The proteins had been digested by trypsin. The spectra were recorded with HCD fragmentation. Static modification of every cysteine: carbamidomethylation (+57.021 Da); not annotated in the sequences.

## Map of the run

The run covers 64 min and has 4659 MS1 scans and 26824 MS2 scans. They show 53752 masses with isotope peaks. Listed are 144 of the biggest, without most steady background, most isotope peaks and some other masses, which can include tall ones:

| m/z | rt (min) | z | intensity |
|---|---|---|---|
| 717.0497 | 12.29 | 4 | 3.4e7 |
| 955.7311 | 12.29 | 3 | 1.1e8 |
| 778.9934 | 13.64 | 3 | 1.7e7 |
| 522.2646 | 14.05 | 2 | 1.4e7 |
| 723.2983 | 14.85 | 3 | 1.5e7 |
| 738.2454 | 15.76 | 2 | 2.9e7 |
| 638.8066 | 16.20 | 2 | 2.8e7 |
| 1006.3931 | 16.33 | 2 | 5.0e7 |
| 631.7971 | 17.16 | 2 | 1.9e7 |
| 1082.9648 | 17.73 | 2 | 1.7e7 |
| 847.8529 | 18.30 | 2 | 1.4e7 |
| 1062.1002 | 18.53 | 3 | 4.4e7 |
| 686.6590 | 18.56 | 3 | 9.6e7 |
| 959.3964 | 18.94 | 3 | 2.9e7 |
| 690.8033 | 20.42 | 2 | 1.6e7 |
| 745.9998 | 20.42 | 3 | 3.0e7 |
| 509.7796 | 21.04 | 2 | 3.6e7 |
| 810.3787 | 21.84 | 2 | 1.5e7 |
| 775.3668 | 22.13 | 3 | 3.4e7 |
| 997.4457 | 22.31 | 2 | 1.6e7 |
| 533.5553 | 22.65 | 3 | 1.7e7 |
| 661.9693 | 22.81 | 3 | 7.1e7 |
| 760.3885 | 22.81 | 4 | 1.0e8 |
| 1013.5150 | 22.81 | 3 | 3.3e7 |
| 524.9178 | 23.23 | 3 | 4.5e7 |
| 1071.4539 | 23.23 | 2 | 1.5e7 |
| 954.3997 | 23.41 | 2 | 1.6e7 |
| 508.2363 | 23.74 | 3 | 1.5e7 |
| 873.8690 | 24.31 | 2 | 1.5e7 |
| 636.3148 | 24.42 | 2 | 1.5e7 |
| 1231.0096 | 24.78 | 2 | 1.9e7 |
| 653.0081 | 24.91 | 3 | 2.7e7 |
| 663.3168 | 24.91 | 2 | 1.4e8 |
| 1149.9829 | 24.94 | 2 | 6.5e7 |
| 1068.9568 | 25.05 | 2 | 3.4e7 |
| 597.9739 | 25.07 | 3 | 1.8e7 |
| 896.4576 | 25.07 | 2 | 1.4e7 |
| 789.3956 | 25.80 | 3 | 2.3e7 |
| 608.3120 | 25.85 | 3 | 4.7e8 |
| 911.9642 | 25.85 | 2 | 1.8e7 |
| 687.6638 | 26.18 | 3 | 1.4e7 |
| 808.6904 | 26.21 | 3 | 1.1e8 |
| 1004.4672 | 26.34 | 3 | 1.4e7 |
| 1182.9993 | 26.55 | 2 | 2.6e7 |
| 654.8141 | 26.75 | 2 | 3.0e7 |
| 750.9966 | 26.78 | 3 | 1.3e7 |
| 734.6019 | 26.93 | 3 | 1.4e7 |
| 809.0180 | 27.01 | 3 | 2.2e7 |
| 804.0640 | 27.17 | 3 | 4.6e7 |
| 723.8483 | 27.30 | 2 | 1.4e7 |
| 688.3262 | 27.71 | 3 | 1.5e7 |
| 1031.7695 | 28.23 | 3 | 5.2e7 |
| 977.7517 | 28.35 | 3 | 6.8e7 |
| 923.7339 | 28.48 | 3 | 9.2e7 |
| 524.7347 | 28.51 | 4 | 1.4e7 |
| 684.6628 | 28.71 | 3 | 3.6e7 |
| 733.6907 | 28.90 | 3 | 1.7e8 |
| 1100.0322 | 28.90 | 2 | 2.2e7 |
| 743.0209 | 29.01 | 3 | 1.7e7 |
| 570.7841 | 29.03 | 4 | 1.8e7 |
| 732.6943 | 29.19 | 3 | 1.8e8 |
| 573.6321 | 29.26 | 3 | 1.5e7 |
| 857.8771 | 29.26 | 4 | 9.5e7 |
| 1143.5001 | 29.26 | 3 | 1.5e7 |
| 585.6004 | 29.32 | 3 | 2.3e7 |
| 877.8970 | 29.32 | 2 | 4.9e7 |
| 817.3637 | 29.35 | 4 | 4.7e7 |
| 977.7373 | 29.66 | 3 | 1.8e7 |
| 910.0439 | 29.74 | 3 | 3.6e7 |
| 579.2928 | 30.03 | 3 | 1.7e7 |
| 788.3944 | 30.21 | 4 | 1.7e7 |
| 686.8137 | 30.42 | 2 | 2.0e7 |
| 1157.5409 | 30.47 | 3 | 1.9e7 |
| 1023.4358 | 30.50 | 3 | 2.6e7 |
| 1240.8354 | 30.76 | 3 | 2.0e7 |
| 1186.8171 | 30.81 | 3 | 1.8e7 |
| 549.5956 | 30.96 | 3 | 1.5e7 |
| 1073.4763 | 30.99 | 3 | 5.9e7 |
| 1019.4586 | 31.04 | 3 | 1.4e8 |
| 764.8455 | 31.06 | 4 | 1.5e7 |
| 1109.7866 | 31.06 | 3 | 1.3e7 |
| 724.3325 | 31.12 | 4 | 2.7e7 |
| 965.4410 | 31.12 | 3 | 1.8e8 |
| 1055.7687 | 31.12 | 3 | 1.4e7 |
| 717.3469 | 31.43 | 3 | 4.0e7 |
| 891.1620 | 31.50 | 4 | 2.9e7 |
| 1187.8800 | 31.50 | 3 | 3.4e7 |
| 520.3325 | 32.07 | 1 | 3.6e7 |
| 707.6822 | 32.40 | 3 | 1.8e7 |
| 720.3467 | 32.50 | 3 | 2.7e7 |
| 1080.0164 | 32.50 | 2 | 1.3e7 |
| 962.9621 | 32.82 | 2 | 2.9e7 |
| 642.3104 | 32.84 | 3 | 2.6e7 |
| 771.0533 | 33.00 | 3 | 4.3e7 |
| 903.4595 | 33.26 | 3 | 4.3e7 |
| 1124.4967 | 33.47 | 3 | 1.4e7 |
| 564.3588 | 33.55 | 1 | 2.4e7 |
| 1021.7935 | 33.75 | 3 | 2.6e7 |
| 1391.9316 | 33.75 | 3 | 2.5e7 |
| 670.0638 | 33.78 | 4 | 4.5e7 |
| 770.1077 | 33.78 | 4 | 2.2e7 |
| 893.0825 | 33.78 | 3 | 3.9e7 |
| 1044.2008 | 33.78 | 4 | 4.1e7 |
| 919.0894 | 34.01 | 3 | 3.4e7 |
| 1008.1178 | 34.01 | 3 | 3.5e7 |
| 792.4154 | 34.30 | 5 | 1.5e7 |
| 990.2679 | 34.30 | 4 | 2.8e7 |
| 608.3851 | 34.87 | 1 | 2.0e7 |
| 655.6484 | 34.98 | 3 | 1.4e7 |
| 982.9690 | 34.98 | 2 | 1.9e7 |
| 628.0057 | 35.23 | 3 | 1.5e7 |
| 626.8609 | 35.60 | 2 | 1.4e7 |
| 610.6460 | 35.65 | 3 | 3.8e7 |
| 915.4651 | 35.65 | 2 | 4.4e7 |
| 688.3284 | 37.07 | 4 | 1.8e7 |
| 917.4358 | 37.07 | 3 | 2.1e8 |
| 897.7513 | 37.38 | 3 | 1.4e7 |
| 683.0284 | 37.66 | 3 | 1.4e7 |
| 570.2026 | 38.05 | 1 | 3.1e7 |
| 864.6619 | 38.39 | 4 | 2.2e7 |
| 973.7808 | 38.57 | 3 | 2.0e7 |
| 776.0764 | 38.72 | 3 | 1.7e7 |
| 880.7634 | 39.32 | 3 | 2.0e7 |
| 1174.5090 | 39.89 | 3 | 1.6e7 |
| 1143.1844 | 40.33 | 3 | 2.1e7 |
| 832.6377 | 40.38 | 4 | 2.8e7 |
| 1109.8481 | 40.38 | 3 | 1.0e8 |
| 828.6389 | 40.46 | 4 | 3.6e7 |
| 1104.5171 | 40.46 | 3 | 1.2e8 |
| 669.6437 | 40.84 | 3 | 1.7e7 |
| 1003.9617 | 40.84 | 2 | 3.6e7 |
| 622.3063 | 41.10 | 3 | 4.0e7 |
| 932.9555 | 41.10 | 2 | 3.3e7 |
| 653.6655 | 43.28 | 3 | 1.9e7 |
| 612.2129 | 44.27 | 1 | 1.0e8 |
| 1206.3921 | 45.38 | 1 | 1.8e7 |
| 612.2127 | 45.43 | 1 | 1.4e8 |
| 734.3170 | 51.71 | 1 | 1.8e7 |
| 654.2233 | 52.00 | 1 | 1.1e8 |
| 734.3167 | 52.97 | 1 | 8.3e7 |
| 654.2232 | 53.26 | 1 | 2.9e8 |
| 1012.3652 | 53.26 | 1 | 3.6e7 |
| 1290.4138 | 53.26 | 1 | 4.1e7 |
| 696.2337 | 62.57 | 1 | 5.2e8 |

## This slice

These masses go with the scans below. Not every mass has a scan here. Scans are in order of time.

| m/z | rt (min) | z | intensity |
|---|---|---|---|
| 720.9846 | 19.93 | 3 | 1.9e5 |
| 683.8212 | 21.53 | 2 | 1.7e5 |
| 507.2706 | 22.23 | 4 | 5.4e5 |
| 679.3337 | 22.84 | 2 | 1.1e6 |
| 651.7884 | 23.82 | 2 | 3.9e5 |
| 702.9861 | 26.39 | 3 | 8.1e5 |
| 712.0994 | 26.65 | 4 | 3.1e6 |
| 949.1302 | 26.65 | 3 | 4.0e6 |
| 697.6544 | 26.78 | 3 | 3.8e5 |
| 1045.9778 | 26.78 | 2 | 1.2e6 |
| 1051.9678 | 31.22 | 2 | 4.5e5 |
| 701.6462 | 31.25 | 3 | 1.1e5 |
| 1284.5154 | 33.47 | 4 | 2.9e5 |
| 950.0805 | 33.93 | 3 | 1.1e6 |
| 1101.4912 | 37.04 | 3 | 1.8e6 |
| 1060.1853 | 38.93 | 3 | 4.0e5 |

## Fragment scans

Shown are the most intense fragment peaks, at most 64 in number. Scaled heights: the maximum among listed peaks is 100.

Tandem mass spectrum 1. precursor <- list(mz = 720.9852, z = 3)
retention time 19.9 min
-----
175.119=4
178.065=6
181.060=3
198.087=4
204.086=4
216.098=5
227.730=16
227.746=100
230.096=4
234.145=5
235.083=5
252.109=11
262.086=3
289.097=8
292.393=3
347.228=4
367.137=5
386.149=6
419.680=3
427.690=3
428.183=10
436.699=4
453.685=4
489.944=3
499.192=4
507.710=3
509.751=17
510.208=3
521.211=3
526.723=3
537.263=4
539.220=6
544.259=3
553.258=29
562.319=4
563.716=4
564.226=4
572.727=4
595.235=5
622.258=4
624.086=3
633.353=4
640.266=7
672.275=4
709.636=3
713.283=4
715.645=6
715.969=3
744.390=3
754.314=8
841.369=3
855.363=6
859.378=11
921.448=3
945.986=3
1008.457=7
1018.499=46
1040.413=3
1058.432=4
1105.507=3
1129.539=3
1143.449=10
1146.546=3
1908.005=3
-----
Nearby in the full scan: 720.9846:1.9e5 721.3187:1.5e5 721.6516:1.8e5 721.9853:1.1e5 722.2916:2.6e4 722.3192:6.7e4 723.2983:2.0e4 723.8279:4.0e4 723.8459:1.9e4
Ions assigned: 234.145 (y2+ +SK), 347.228 (y3+ +L), 562.319 (y5+ +SQ), 633.353 (y6+ +A), 921.448 (y8+ +CQ), 1018.499 (y9+ +P), 509.751 (y9++), 1146.546 (y10+ +Q), 252.109 (b2+ +NH), 367.137 (b3+ +D), 539.220 (b5+ +TA), 640.266 (b6+ +T), 754.314 (b7+ +N), 855.363 (b8+ +T), 428.183 (b8++), 1143.449 (b10+ +CQ), 744.390 (y7-NH3+), 1129.539 (y10-NH3+), 235.083 (b2-NH3+), 521.211 (b5-H2O+), 622.258 (b6-H2O+), 499.192 (b9-H2O++), 563.716 (b10-NH3++), 386.149 (internal CQP), 672.275 (internal PCQASQ)
Best match: NHDTATNTCQPCQASQLSK (almost certain, 99%)

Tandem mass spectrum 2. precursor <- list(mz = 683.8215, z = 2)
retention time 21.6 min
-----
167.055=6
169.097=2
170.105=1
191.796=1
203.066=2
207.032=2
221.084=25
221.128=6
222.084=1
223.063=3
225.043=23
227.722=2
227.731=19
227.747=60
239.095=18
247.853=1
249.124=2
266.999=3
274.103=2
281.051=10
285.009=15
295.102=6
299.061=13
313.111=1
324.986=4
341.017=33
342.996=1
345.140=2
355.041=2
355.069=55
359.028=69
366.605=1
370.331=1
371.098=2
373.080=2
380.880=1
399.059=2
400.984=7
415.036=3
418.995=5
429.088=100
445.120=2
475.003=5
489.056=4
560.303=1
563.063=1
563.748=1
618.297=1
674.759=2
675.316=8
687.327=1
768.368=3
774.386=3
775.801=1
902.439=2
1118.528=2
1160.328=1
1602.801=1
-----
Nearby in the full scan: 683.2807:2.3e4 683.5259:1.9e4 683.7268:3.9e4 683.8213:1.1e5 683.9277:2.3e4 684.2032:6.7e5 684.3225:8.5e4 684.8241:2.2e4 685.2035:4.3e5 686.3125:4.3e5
Ions assigned: 618.297 (y8+), 675.316 (y9+ +G), 774.386 (y10+ +V), 902.439 (y11+ +Q), 1118.528 (y13+ +SE), 249.124 (b2+ +TF), 221.128 (a2+)
Best match: TFSEQVGGGSGGAGR (about even, 55%)

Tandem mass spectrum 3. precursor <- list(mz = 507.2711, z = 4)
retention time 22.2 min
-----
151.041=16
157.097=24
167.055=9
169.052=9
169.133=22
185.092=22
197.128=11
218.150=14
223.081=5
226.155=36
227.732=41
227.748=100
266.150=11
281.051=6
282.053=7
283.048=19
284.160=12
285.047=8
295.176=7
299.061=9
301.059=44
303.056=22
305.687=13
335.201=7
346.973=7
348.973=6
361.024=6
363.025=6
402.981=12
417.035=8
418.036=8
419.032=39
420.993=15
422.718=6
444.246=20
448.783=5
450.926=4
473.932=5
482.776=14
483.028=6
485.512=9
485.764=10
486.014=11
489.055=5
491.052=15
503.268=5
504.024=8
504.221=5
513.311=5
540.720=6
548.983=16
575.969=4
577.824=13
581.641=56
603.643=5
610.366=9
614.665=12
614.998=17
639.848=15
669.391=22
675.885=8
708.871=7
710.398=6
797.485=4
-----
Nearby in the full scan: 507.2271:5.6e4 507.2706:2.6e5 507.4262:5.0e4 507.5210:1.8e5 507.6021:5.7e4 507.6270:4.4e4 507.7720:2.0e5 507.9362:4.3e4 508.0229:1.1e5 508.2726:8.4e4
Ions assigned: 218.150 (y2+ +AK), 444.246 (y4+ +PE), 669.391 (y6+ +PK), 335.201 (y6++), 797.485 (y7+ +K), 448.783 (y8++ +V), 577.824 (y10++ +EE), 675.885 (y12++ +PV), 450.926 (y12+++), 581.641 (y15+++ +PKS(ph)), 614.665 (y16+++ +V), 485.512 (y17++++ +P), 185.092 (b2+ +SP), 284.160 (b3+ +V), 603.643 (b16+++), 710.398 (y13-H3PO4++), 266.150 (b3-H2O+), 157.097 (a2+), 482.776 (p-H3PO4++++), 483.028 (p-H3PO4++++ iso1), 485.764 (y17++++ iso1), 486.014 (y17++++ iso2), 614.998 (y16+++ iso1)
Best match: SPVPKS(ph)PVEEVKPKPEAK (highly likely, 95%)

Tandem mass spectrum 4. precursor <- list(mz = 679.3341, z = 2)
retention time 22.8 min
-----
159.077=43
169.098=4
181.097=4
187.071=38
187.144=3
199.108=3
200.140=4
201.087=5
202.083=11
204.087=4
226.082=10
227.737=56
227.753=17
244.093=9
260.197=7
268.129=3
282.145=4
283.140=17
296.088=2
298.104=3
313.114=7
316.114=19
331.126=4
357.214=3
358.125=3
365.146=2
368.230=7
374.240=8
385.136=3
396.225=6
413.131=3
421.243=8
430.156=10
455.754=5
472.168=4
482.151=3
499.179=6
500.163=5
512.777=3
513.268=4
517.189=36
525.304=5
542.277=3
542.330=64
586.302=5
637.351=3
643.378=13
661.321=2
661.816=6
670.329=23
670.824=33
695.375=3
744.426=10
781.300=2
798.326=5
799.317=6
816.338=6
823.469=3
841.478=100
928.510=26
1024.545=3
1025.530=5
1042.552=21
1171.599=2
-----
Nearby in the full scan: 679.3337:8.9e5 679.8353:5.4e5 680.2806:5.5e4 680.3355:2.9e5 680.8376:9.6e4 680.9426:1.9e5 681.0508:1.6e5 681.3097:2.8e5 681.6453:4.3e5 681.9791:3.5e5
Ions assigned: 260.197 (y2+ +LK), 374.240 (y3+ +N), 542.330 (y5+ +PA), 643.378 (y6+ +T), 744.426 (y7+ +T), 841.478 (y8+ +P), 421.243 (y8++), 928.510 (y9+ +S), 1042.552 (y10+ +N), 1171.599 (y11+ +E), 586.302 (y11++), 187.071 (b2+ +DA), 316.114 (b3+ +E), 430.156 (b4+ +N), 517.189 (b5+ +S), 816.338 (b8+ +PTT), 357.214 (y3-NH3+), 525.304 (y5-NH3+), 823.469 (y8-H2O+), 455.754 (y9-H2O++), 1024.545 (y10-H2O+), 1025.530 (y10-NH3+), 512.777 (y10-H2O++), 513.268 (y10-NH3++), 298.104 (b3-H2O+), 413.131 (b4-NH3+), 499.179 (b5-H2O+), 500.163 (b5-NH3+), 798.326 (b8-H2O+), 799.317 (b8-NH3+), 159.077 (a2+), 670.329 (p-H2O++), 670.824 (p-NH3++), 169.098 (internal PA), 181.097 (internal PT-H2O), 199.108 (internal PT), 201.087 (internal AE), 202.083 (internal NS), 226.082 (internal EN-H2O), 244.093 (internal EN), 283.140 (internal PAN), 313.114 (internal ENS-H2O), 331.126 (internal ENS), 396.225 (internal PANL)
Best match: DAENSPTTPANLK (almost certain, 99%)

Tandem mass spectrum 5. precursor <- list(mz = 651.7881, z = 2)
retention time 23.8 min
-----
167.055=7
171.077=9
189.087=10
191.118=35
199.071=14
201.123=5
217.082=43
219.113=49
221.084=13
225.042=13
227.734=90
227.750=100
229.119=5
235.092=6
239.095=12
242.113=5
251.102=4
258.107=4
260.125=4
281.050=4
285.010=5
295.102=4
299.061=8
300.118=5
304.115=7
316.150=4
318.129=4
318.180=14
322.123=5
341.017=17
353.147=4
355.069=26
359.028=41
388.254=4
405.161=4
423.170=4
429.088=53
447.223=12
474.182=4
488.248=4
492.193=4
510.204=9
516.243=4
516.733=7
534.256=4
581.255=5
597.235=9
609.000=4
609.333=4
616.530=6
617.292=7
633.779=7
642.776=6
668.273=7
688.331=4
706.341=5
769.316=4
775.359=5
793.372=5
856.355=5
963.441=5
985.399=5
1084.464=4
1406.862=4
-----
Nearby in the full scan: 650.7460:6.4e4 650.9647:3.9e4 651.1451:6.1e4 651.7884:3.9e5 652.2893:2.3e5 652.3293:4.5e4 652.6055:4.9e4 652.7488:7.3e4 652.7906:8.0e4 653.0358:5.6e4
Ions assigned: 235.092 (y2+ +ES), 322.123 (y3+ +S), 423.170 (y4+ +T), 510.204 (y5+ +S), 597.235 (y6+ +S), 668.273 (y7+ +A), 769.316 (y8+ +T), 856.355 (y9+ +S), 985.399 (y10+ +E), 1084.464 (y11+ +V), 219.113 (b2+ +AF), 318.180 (b3+ +V), 447.223 (b4+ +E), 534.256 (b5+ +S), 706.341 (b7+ +TA), 793.372 (b8+ +S), 217.082 (y2-H2O+), 304.115 (y3-H2O+), 405.161 (y4-H2O+), 492.193 (y5-H2O+), 516.243 (b5-H2O+), 617.292 (b6-H2O+), 688.331 (b7-H2O+), 775.359 (b8-H2O+), 963.441 (b10-H2O+), 191.118 (a2+), 642.776 (p-H2O++), 242.113 (internal STA-H2O), 260.125 (internal STA), 300.118 (internal EST-H2O), 316.150 (internal VES), 318.129 (internal EST)
Best match: AFVESTASSTSES (almost certain, 99%)

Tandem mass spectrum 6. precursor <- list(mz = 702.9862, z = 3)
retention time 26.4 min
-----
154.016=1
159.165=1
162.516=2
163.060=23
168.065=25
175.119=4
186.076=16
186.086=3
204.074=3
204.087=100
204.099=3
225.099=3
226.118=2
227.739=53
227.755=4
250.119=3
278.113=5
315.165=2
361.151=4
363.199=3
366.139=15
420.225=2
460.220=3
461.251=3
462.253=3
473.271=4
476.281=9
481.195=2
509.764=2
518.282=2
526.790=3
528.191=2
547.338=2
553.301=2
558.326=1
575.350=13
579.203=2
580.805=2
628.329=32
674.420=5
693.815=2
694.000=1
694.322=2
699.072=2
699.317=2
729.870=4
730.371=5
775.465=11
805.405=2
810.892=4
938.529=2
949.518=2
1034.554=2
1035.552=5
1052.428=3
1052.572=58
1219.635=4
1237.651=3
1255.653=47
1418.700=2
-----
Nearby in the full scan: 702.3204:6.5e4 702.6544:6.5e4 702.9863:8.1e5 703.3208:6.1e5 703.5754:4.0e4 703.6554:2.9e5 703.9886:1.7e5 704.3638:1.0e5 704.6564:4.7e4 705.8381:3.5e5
Ions assigned: 175.119 (y1+ +R), 363.199 (y3+ +ST), 476.281 (y4+ +L), 575.350 (y5+ +V), 674.420 (y6+ +V), 775.465 (y7+ +T), 938.529 (y8+ +Y), 278.113 (b2+ +NY), 558.326 (y5-NH3+), 461.251 (y8-NH3++), 361.151 (b3-H2O+), 460.220 (b4-H2O+), 250.119 (a2+), 168.065 (ox HexNAc-2H2O), 186.076 (ox HexNAc-H2O), 204.087 (ox HexNAc), 366.139 (ox HexHexNAc), 526.790 (Y0++), 528.191 (ox Hex2HexNAc), 628.329 (Y1++), 729.870 (Y2++), 810.892 (Y3++), 1052.572 (Y0+), 1255.653 (Y1+), 730.371 (Y2++ iso1)
Best match: N(HexNAc2Hex4)YTVVLSTR (highly likely, 90%)

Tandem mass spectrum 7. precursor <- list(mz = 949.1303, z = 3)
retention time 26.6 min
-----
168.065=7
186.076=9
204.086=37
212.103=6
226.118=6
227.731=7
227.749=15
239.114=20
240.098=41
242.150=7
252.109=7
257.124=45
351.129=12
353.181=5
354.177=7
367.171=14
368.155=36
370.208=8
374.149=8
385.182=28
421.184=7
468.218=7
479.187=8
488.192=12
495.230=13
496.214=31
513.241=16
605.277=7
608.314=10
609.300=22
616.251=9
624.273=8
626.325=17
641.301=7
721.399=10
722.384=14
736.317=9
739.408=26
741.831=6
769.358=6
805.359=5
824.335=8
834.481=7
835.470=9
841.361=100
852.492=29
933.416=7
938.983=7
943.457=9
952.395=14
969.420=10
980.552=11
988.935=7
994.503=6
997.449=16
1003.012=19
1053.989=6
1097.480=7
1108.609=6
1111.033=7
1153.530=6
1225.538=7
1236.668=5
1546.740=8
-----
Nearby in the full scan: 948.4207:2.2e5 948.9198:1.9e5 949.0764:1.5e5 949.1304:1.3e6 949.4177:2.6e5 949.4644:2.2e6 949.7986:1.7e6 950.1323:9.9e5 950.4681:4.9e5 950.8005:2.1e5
Ions assigned: 374.149 (y3+ +HMS), 488.192 (y4+ +N), 616.251 (y5+ +Q), 841.361 (y7+ +PQ), 421.184 (y7++), 969.420 (y8+ +Q), 1097.480 (y9+ +Q), 1225.538 (y10+ +Q), 805.359 (y13++ +QQQ), 933.416 (y15++ +QQ), 997.449 (y16++ +Q), 1053.989 (y17++ +I), 257.124 (b2+ +QQ), 385.182 (b3+ +Q), 513.241 (b4+ +Q), 626.325 (b5+ +L), 739.408 (b6+ +L), 852.492 (b7+ +I), 980.552 (b8+ +Q), 1108.609 (b9+ +Q), 1236.668 (b10+ +Q), 824.335 (y7-NH3+), 952.395 (y8-NH3+), 988.935 (y16-NH3++), 239.114 (b2-H2O+), 240.098 (b2-NH3+), 367.171 (b3-H2O+), 368.155 (b3-NH3+), 495.230 (b4-H2O+), 496.214 (b4-NH3+), 608.314 (b5-H2O+), 609.300 (b5-NH3+), 721.399 (b6-H2O+), 722.384 (b6-NH3+), 834.481 (b7-H2O+), 835.470 (b7-NH3+), 943.457 (p-NH3+++), 226.118 (internal QP), 242.150 (internal QL), 252.109 (internal NH), 354.177 (internal QQP), 370.208 (internal QQL), 468.218 (internal PQQN), 605.277 (internal PQQNH), 736.317 (internal PQQNHM)
Best match: QQQQLLIQQQQQQQQQPQQNHMS (almost certain, 99%)

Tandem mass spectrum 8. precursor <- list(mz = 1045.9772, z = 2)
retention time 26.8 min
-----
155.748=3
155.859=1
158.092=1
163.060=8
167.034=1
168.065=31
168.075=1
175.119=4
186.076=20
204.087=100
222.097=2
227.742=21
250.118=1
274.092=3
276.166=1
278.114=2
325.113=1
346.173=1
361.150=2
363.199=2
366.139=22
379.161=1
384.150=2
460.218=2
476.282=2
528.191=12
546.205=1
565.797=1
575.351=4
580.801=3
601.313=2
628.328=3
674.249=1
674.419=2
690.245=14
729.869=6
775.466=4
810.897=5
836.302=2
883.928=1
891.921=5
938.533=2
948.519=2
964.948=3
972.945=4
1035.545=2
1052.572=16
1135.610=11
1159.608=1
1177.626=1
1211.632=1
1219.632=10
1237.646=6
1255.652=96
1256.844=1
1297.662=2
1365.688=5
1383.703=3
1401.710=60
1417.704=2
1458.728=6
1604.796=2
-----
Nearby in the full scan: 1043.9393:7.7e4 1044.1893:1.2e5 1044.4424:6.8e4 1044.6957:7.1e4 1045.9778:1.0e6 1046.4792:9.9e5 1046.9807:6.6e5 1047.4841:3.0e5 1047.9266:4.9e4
Ions assigned: 175.119 (y1+ +R), 276.166 (y2+ +T), 363.199 (y3+ +S), 476.282 (y4+ +L), 575.351 (y5+ +V), 674.419 (y6+ +V), 775.466 (y7+ +T), 938.533 (y8+ +Y), 278.114 (b2+ +NY), 379.161 (b3+ +T), 158.092 (y1-NH3+), 346.173 (y3-NH3+), 361.150 (b3-H2O+), 460.218 (b4-H2O+), 250.118 (a2+), 168.065 (ox HexNAc-2H2O), 186.076 (ox HexNAc-H2O), 204.087 (ox HexNAc), 366.139 (ox HexHexNAc), 528.191 (ox Hex2HexNAc), 628.328 (Y1++), 729.869 (Y2++), 810.897 (Y3++), 891.921 (Y4++), 972.945 (Y5++), 1052.572 (Y0+), 1255.652 (Y1+), 1401.710 (Y1+Fuc+), 1458.728 (Y2+), 1604.796 (Y2+Fuc+)
Best match: N(HexNAc2Hex3Fuc1)YTVVLSTR (highly likely, 90%)

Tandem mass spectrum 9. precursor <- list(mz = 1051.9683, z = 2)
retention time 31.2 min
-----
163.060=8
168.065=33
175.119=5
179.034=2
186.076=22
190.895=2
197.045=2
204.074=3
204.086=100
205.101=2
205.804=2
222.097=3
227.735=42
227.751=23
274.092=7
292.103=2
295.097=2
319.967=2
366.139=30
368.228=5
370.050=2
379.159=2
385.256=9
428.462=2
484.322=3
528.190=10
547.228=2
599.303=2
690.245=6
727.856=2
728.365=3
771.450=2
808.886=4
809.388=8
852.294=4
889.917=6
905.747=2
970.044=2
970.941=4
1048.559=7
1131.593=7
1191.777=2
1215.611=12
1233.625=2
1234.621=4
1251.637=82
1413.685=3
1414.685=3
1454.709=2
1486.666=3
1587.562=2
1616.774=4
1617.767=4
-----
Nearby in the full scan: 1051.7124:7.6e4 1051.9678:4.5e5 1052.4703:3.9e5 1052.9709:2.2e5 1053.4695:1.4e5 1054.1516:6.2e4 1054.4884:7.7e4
Ions assigned: 175.119 (y1+ +R), 385.256 (y3+ +PI), 484.322 (y4+ +V), 771.450 (y6+ +TW), 379.159 (b3+ +NYT), 368.228 (y3-NH3+), 547.228 (b4-H2O+), 168.065 (ox HexNAc-2H2O), 186.076 (ox HexNAc-H2O), 204.086 (ox HexNAc), 366.139 (ox HexHexNAc), 528.190 (ox Hex2HexNAc), 727.856 (Y2++), 808.886 (Y3++), 889.917 (Y4++), 970.941 (Y5++), 1048.559 (Y0+), 1251.637 (Y1+), 1454.709 (Y2+), 1616.774 (Y3+), 809.388 (Y3++ iso1), 1617.767 (Y3+ iso1)
Best match: NYTWVPIR plus an N-glycan near 1054 Da; its composition is open (highly likely, 90%)

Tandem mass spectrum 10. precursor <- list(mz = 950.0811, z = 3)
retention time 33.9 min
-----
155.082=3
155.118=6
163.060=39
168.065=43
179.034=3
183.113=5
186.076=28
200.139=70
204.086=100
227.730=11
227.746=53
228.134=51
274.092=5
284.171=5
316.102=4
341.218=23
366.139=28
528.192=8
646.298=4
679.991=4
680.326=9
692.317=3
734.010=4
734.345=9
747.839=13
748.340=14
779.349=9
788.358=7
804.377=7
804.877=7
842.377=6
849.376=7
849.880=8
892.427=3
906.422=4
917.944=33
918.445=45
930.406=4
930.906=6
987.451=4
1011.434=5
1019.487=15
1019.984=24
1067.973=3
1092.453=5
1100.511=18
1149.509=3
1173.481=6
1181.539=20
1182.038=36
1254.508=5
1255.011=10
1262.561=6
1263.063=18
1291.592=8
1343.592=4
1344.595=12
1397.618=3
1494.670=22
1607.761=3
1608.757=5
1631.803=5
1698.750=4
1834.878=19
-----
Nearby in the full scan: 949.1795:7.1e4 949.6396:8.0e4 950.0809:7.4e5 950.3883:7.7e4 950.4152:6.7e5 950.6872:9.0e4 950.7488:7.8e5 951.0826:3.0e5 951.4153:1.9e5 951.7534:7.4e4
Ions assigned: 284.171 (y2+ +HK), 692.317 (y5+ +CTF), 779.349 (y6+ +S), 892.427 (y7+ +I), 1291.592 (y11+), 646.298 (y11++), 228.134 (b2+ +NI), 341.218 (b3+ +L), 734.345 (b13-H2O++), 200.139 (a2+), 168.065 (ox HexNAc-2H2O), 186.076 (ox HexNAc-H2O), 204.086 (ox HexNAc), 366.139 (ox HexHexNAc), 528.192 (ox Hex2HexNAc), 679.991 (Y2+++), 734.010 (Y3+++), 917.944 (Y1++), 1019.487 (Y2++), 1181.539 (Y4++), 1262.561 (Y5++), 1631.803 (Y0+), 1834.878 (Y1+), 155.082 (internal PG), 680.326 (Y2+++ iso1), 918.445 (Y1++ iso1), 1019.984 (Y2++ iso1), 1182.038 (Y4++ iso1)
Best match: NILPGMN(HexNAc2Hex5)ISCTFHK (highly likely, 90%)

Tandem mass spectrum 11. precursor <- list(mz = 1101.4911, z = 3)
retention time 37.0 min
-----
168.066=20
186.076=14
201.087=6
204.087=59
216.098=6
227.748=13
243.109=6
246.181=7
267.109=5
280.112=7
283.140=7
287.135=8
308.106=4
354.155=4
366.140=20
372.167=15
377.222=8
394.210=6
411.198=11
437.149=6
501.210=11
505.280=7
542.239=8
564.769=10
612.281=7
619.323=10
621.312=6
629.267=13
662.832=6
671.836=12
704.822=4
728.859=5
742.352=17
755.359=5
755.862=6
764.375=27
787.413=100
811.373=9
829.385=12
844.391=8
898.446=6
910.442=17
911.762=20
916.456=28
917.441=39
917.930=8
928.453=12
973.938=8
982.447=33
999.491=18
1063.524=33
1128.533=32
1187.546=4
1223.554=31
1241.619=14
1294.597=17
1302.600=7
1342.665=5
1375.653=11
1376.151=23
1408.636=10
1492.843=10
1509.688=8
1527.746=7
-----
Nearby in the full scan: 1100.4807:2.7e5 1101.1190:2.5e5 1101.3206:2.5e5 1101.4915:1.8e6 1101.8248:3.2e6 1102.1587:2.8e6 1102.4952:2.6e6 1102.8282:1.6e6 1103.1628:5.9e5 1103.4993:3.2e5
Ions assigned: 372.167 (b3+ +AYH), 501.210 (b4+ +E), 629.267 (b5+ +Q), 742.352 (b6+ +L), 829.385 (b7+ +S), 928.453 (b8+ +V), 999.491 (b9+ +A), 1128.533 (b10+ +E), 564.769 (b10++), 1241.619 (b11+ +I), 621.312 (b11++), 1342.665 (b12+ +T), 671.836 (b12++), 1187.546 (y10-CH4SO+), 354.155 (b3-H2O+), 811.373 (b7-H2O+), 910.442 (b8-H2O+), 662.832 (b12-H2O++), 437.149 (internal CFE)
Best match: AYHEQLSVAEITSSCFEPN(deam)SQM(ox)VKCDPR as its M+2 isotope (about even, 60%); alternatively AYHEQLSVAEITSSCFEPNSQ(deam)M(ox)VKCDPR as its M+2 isotope (less likely, 25%)

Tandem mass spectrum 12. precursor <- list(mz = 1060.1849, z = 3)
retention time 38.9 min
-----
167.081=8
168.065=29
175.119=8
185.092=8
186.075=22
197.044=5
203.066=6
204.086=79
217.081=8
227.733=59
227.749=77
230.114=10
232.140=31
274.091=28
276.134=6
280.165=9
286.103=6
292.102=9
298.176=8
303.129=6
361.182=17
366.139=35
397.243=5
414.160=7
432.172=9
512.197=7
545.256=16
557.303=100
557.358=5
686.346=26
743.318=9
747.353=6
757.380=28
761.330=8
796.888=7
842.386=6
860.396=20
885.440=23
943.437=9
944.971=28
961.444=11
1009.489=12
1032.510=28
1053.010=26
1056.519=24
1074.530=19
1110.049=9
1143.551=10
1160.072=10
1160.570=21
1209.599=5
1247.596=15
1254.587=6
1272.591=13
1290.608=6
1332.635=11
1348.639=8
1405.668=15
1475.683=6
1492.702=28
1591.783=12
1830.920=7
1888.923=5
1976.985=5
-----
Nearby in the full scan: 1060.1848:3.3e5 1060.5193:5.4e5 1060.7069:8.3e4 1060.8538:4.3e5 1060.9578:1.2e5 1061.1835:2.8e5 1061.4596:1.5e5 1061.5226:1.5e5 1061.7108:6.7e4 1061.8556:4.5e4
Ions assigned: 175.119 (y1+ +R), 232.140 (y2+ +G), 361.182 (y3+ +E), 557.303 (y5+ +PV), 686.346 (y6+ +E), 757.380 (y7+ +A), 885.440 (y8+ +Q), 1032.510 (y9+ +F), 1160.570 (y10+ +Q), 1247.596 (y11+ +S), 1348.639 (y12+ +T), 1405.668 (y13+ +G), 1492.702 (y14+ +S), 1591.783 (y15+ +V), 1888.923 (y18+ +PSI), 944.971 (y18++), 1009.489 (y19++ +E), 1053.010 (y20++ +S), 1160.072 (y22++ +TL), 1209.599 (y23++ +V), 203.066 (b2+ +SD), 432.172 (b4+ +TQ), 545.256 (b5+ +L), 761.330 (b7+ +SE), 860.396 (b8+ +V), 961.444 (b9+ +T), 1074.530 (b10+ +L), 1290.608 (b12+ +SE), 1475.683 (y14-NH3+), 286.103 (b3-H2O+), 414.160 (b4-H2O+), 743.318 (b7-H2O+), 842.386 (b8-H2O+), 943.437 (b9-H2O+), 1056.519 (b10-H2O+), 1143.551 (b11-H2O+), 1272.591 (b12-H2O+), 167.081 (internal PS-H2O), 185.092 (internal PS), 217.081 (internal DT), 230.114 (internal TQ), 276.134 (internal QF), 280.165 (internal PSI-H2O), 298.176 (internal PSI), 397.243 (internal PSIV)
Best match: SDTQLSEVTLSEPSIVSGTSQFQAEPVEGR (almost certain, 99%)

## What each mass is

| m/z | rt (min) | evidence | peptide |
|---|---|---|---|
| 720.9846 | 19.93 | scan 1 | NHDTATNTCQPCQASQLSK |
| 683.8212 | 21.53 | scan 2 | TFSEQVGGGSGGAGR (uncertain) |
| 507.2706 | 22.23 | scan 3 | SPVPKS(ph)PVEEVKPKPEAK |
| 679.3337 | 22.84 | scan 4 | DAENSPTTPANLK |
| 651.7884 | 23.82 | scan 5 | AFVESTASSTSES |
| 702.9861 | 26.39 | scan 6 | N(HexNAc2Hex4)YTVVLSTR |
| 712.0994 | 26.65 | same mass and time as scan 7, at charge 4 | QQQQLLIQQQQQQQQQPQQNHMS |
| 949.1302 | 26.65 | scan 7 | QQQQLLIQQQQQQQQQPQQNHMS |
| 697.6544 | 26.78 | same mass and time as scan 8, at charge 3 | N(HexNAc2Hex3Fuc1)YTVVLSTR |
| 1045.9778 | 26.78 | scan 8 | N(HexNAc2Hex3Fuc1)YTVVLSTR |
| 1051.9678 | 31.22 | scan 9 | NYTWVPIR with an N-glycan of about 1054 Da, composition not settled |
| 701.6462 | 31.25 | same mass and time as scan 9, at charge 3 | NYTWVPIR, glycosylated (about 1054 Da of glycan, composition uncertain) |
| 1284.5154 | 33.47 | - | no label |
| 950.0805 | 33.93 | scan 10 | NILPGMN(HexNAc2Hex5)ISCTFHK |
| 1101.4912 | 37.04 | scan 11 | AYHEQLSVAEITSSCFEPN(deam)SQM(ox)VKCDPR as its M+2 isotope (uncertain) |
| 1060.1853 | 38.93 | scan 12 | SDTQLSEVTLSEPSIVSGTSQFQAEPVEGR |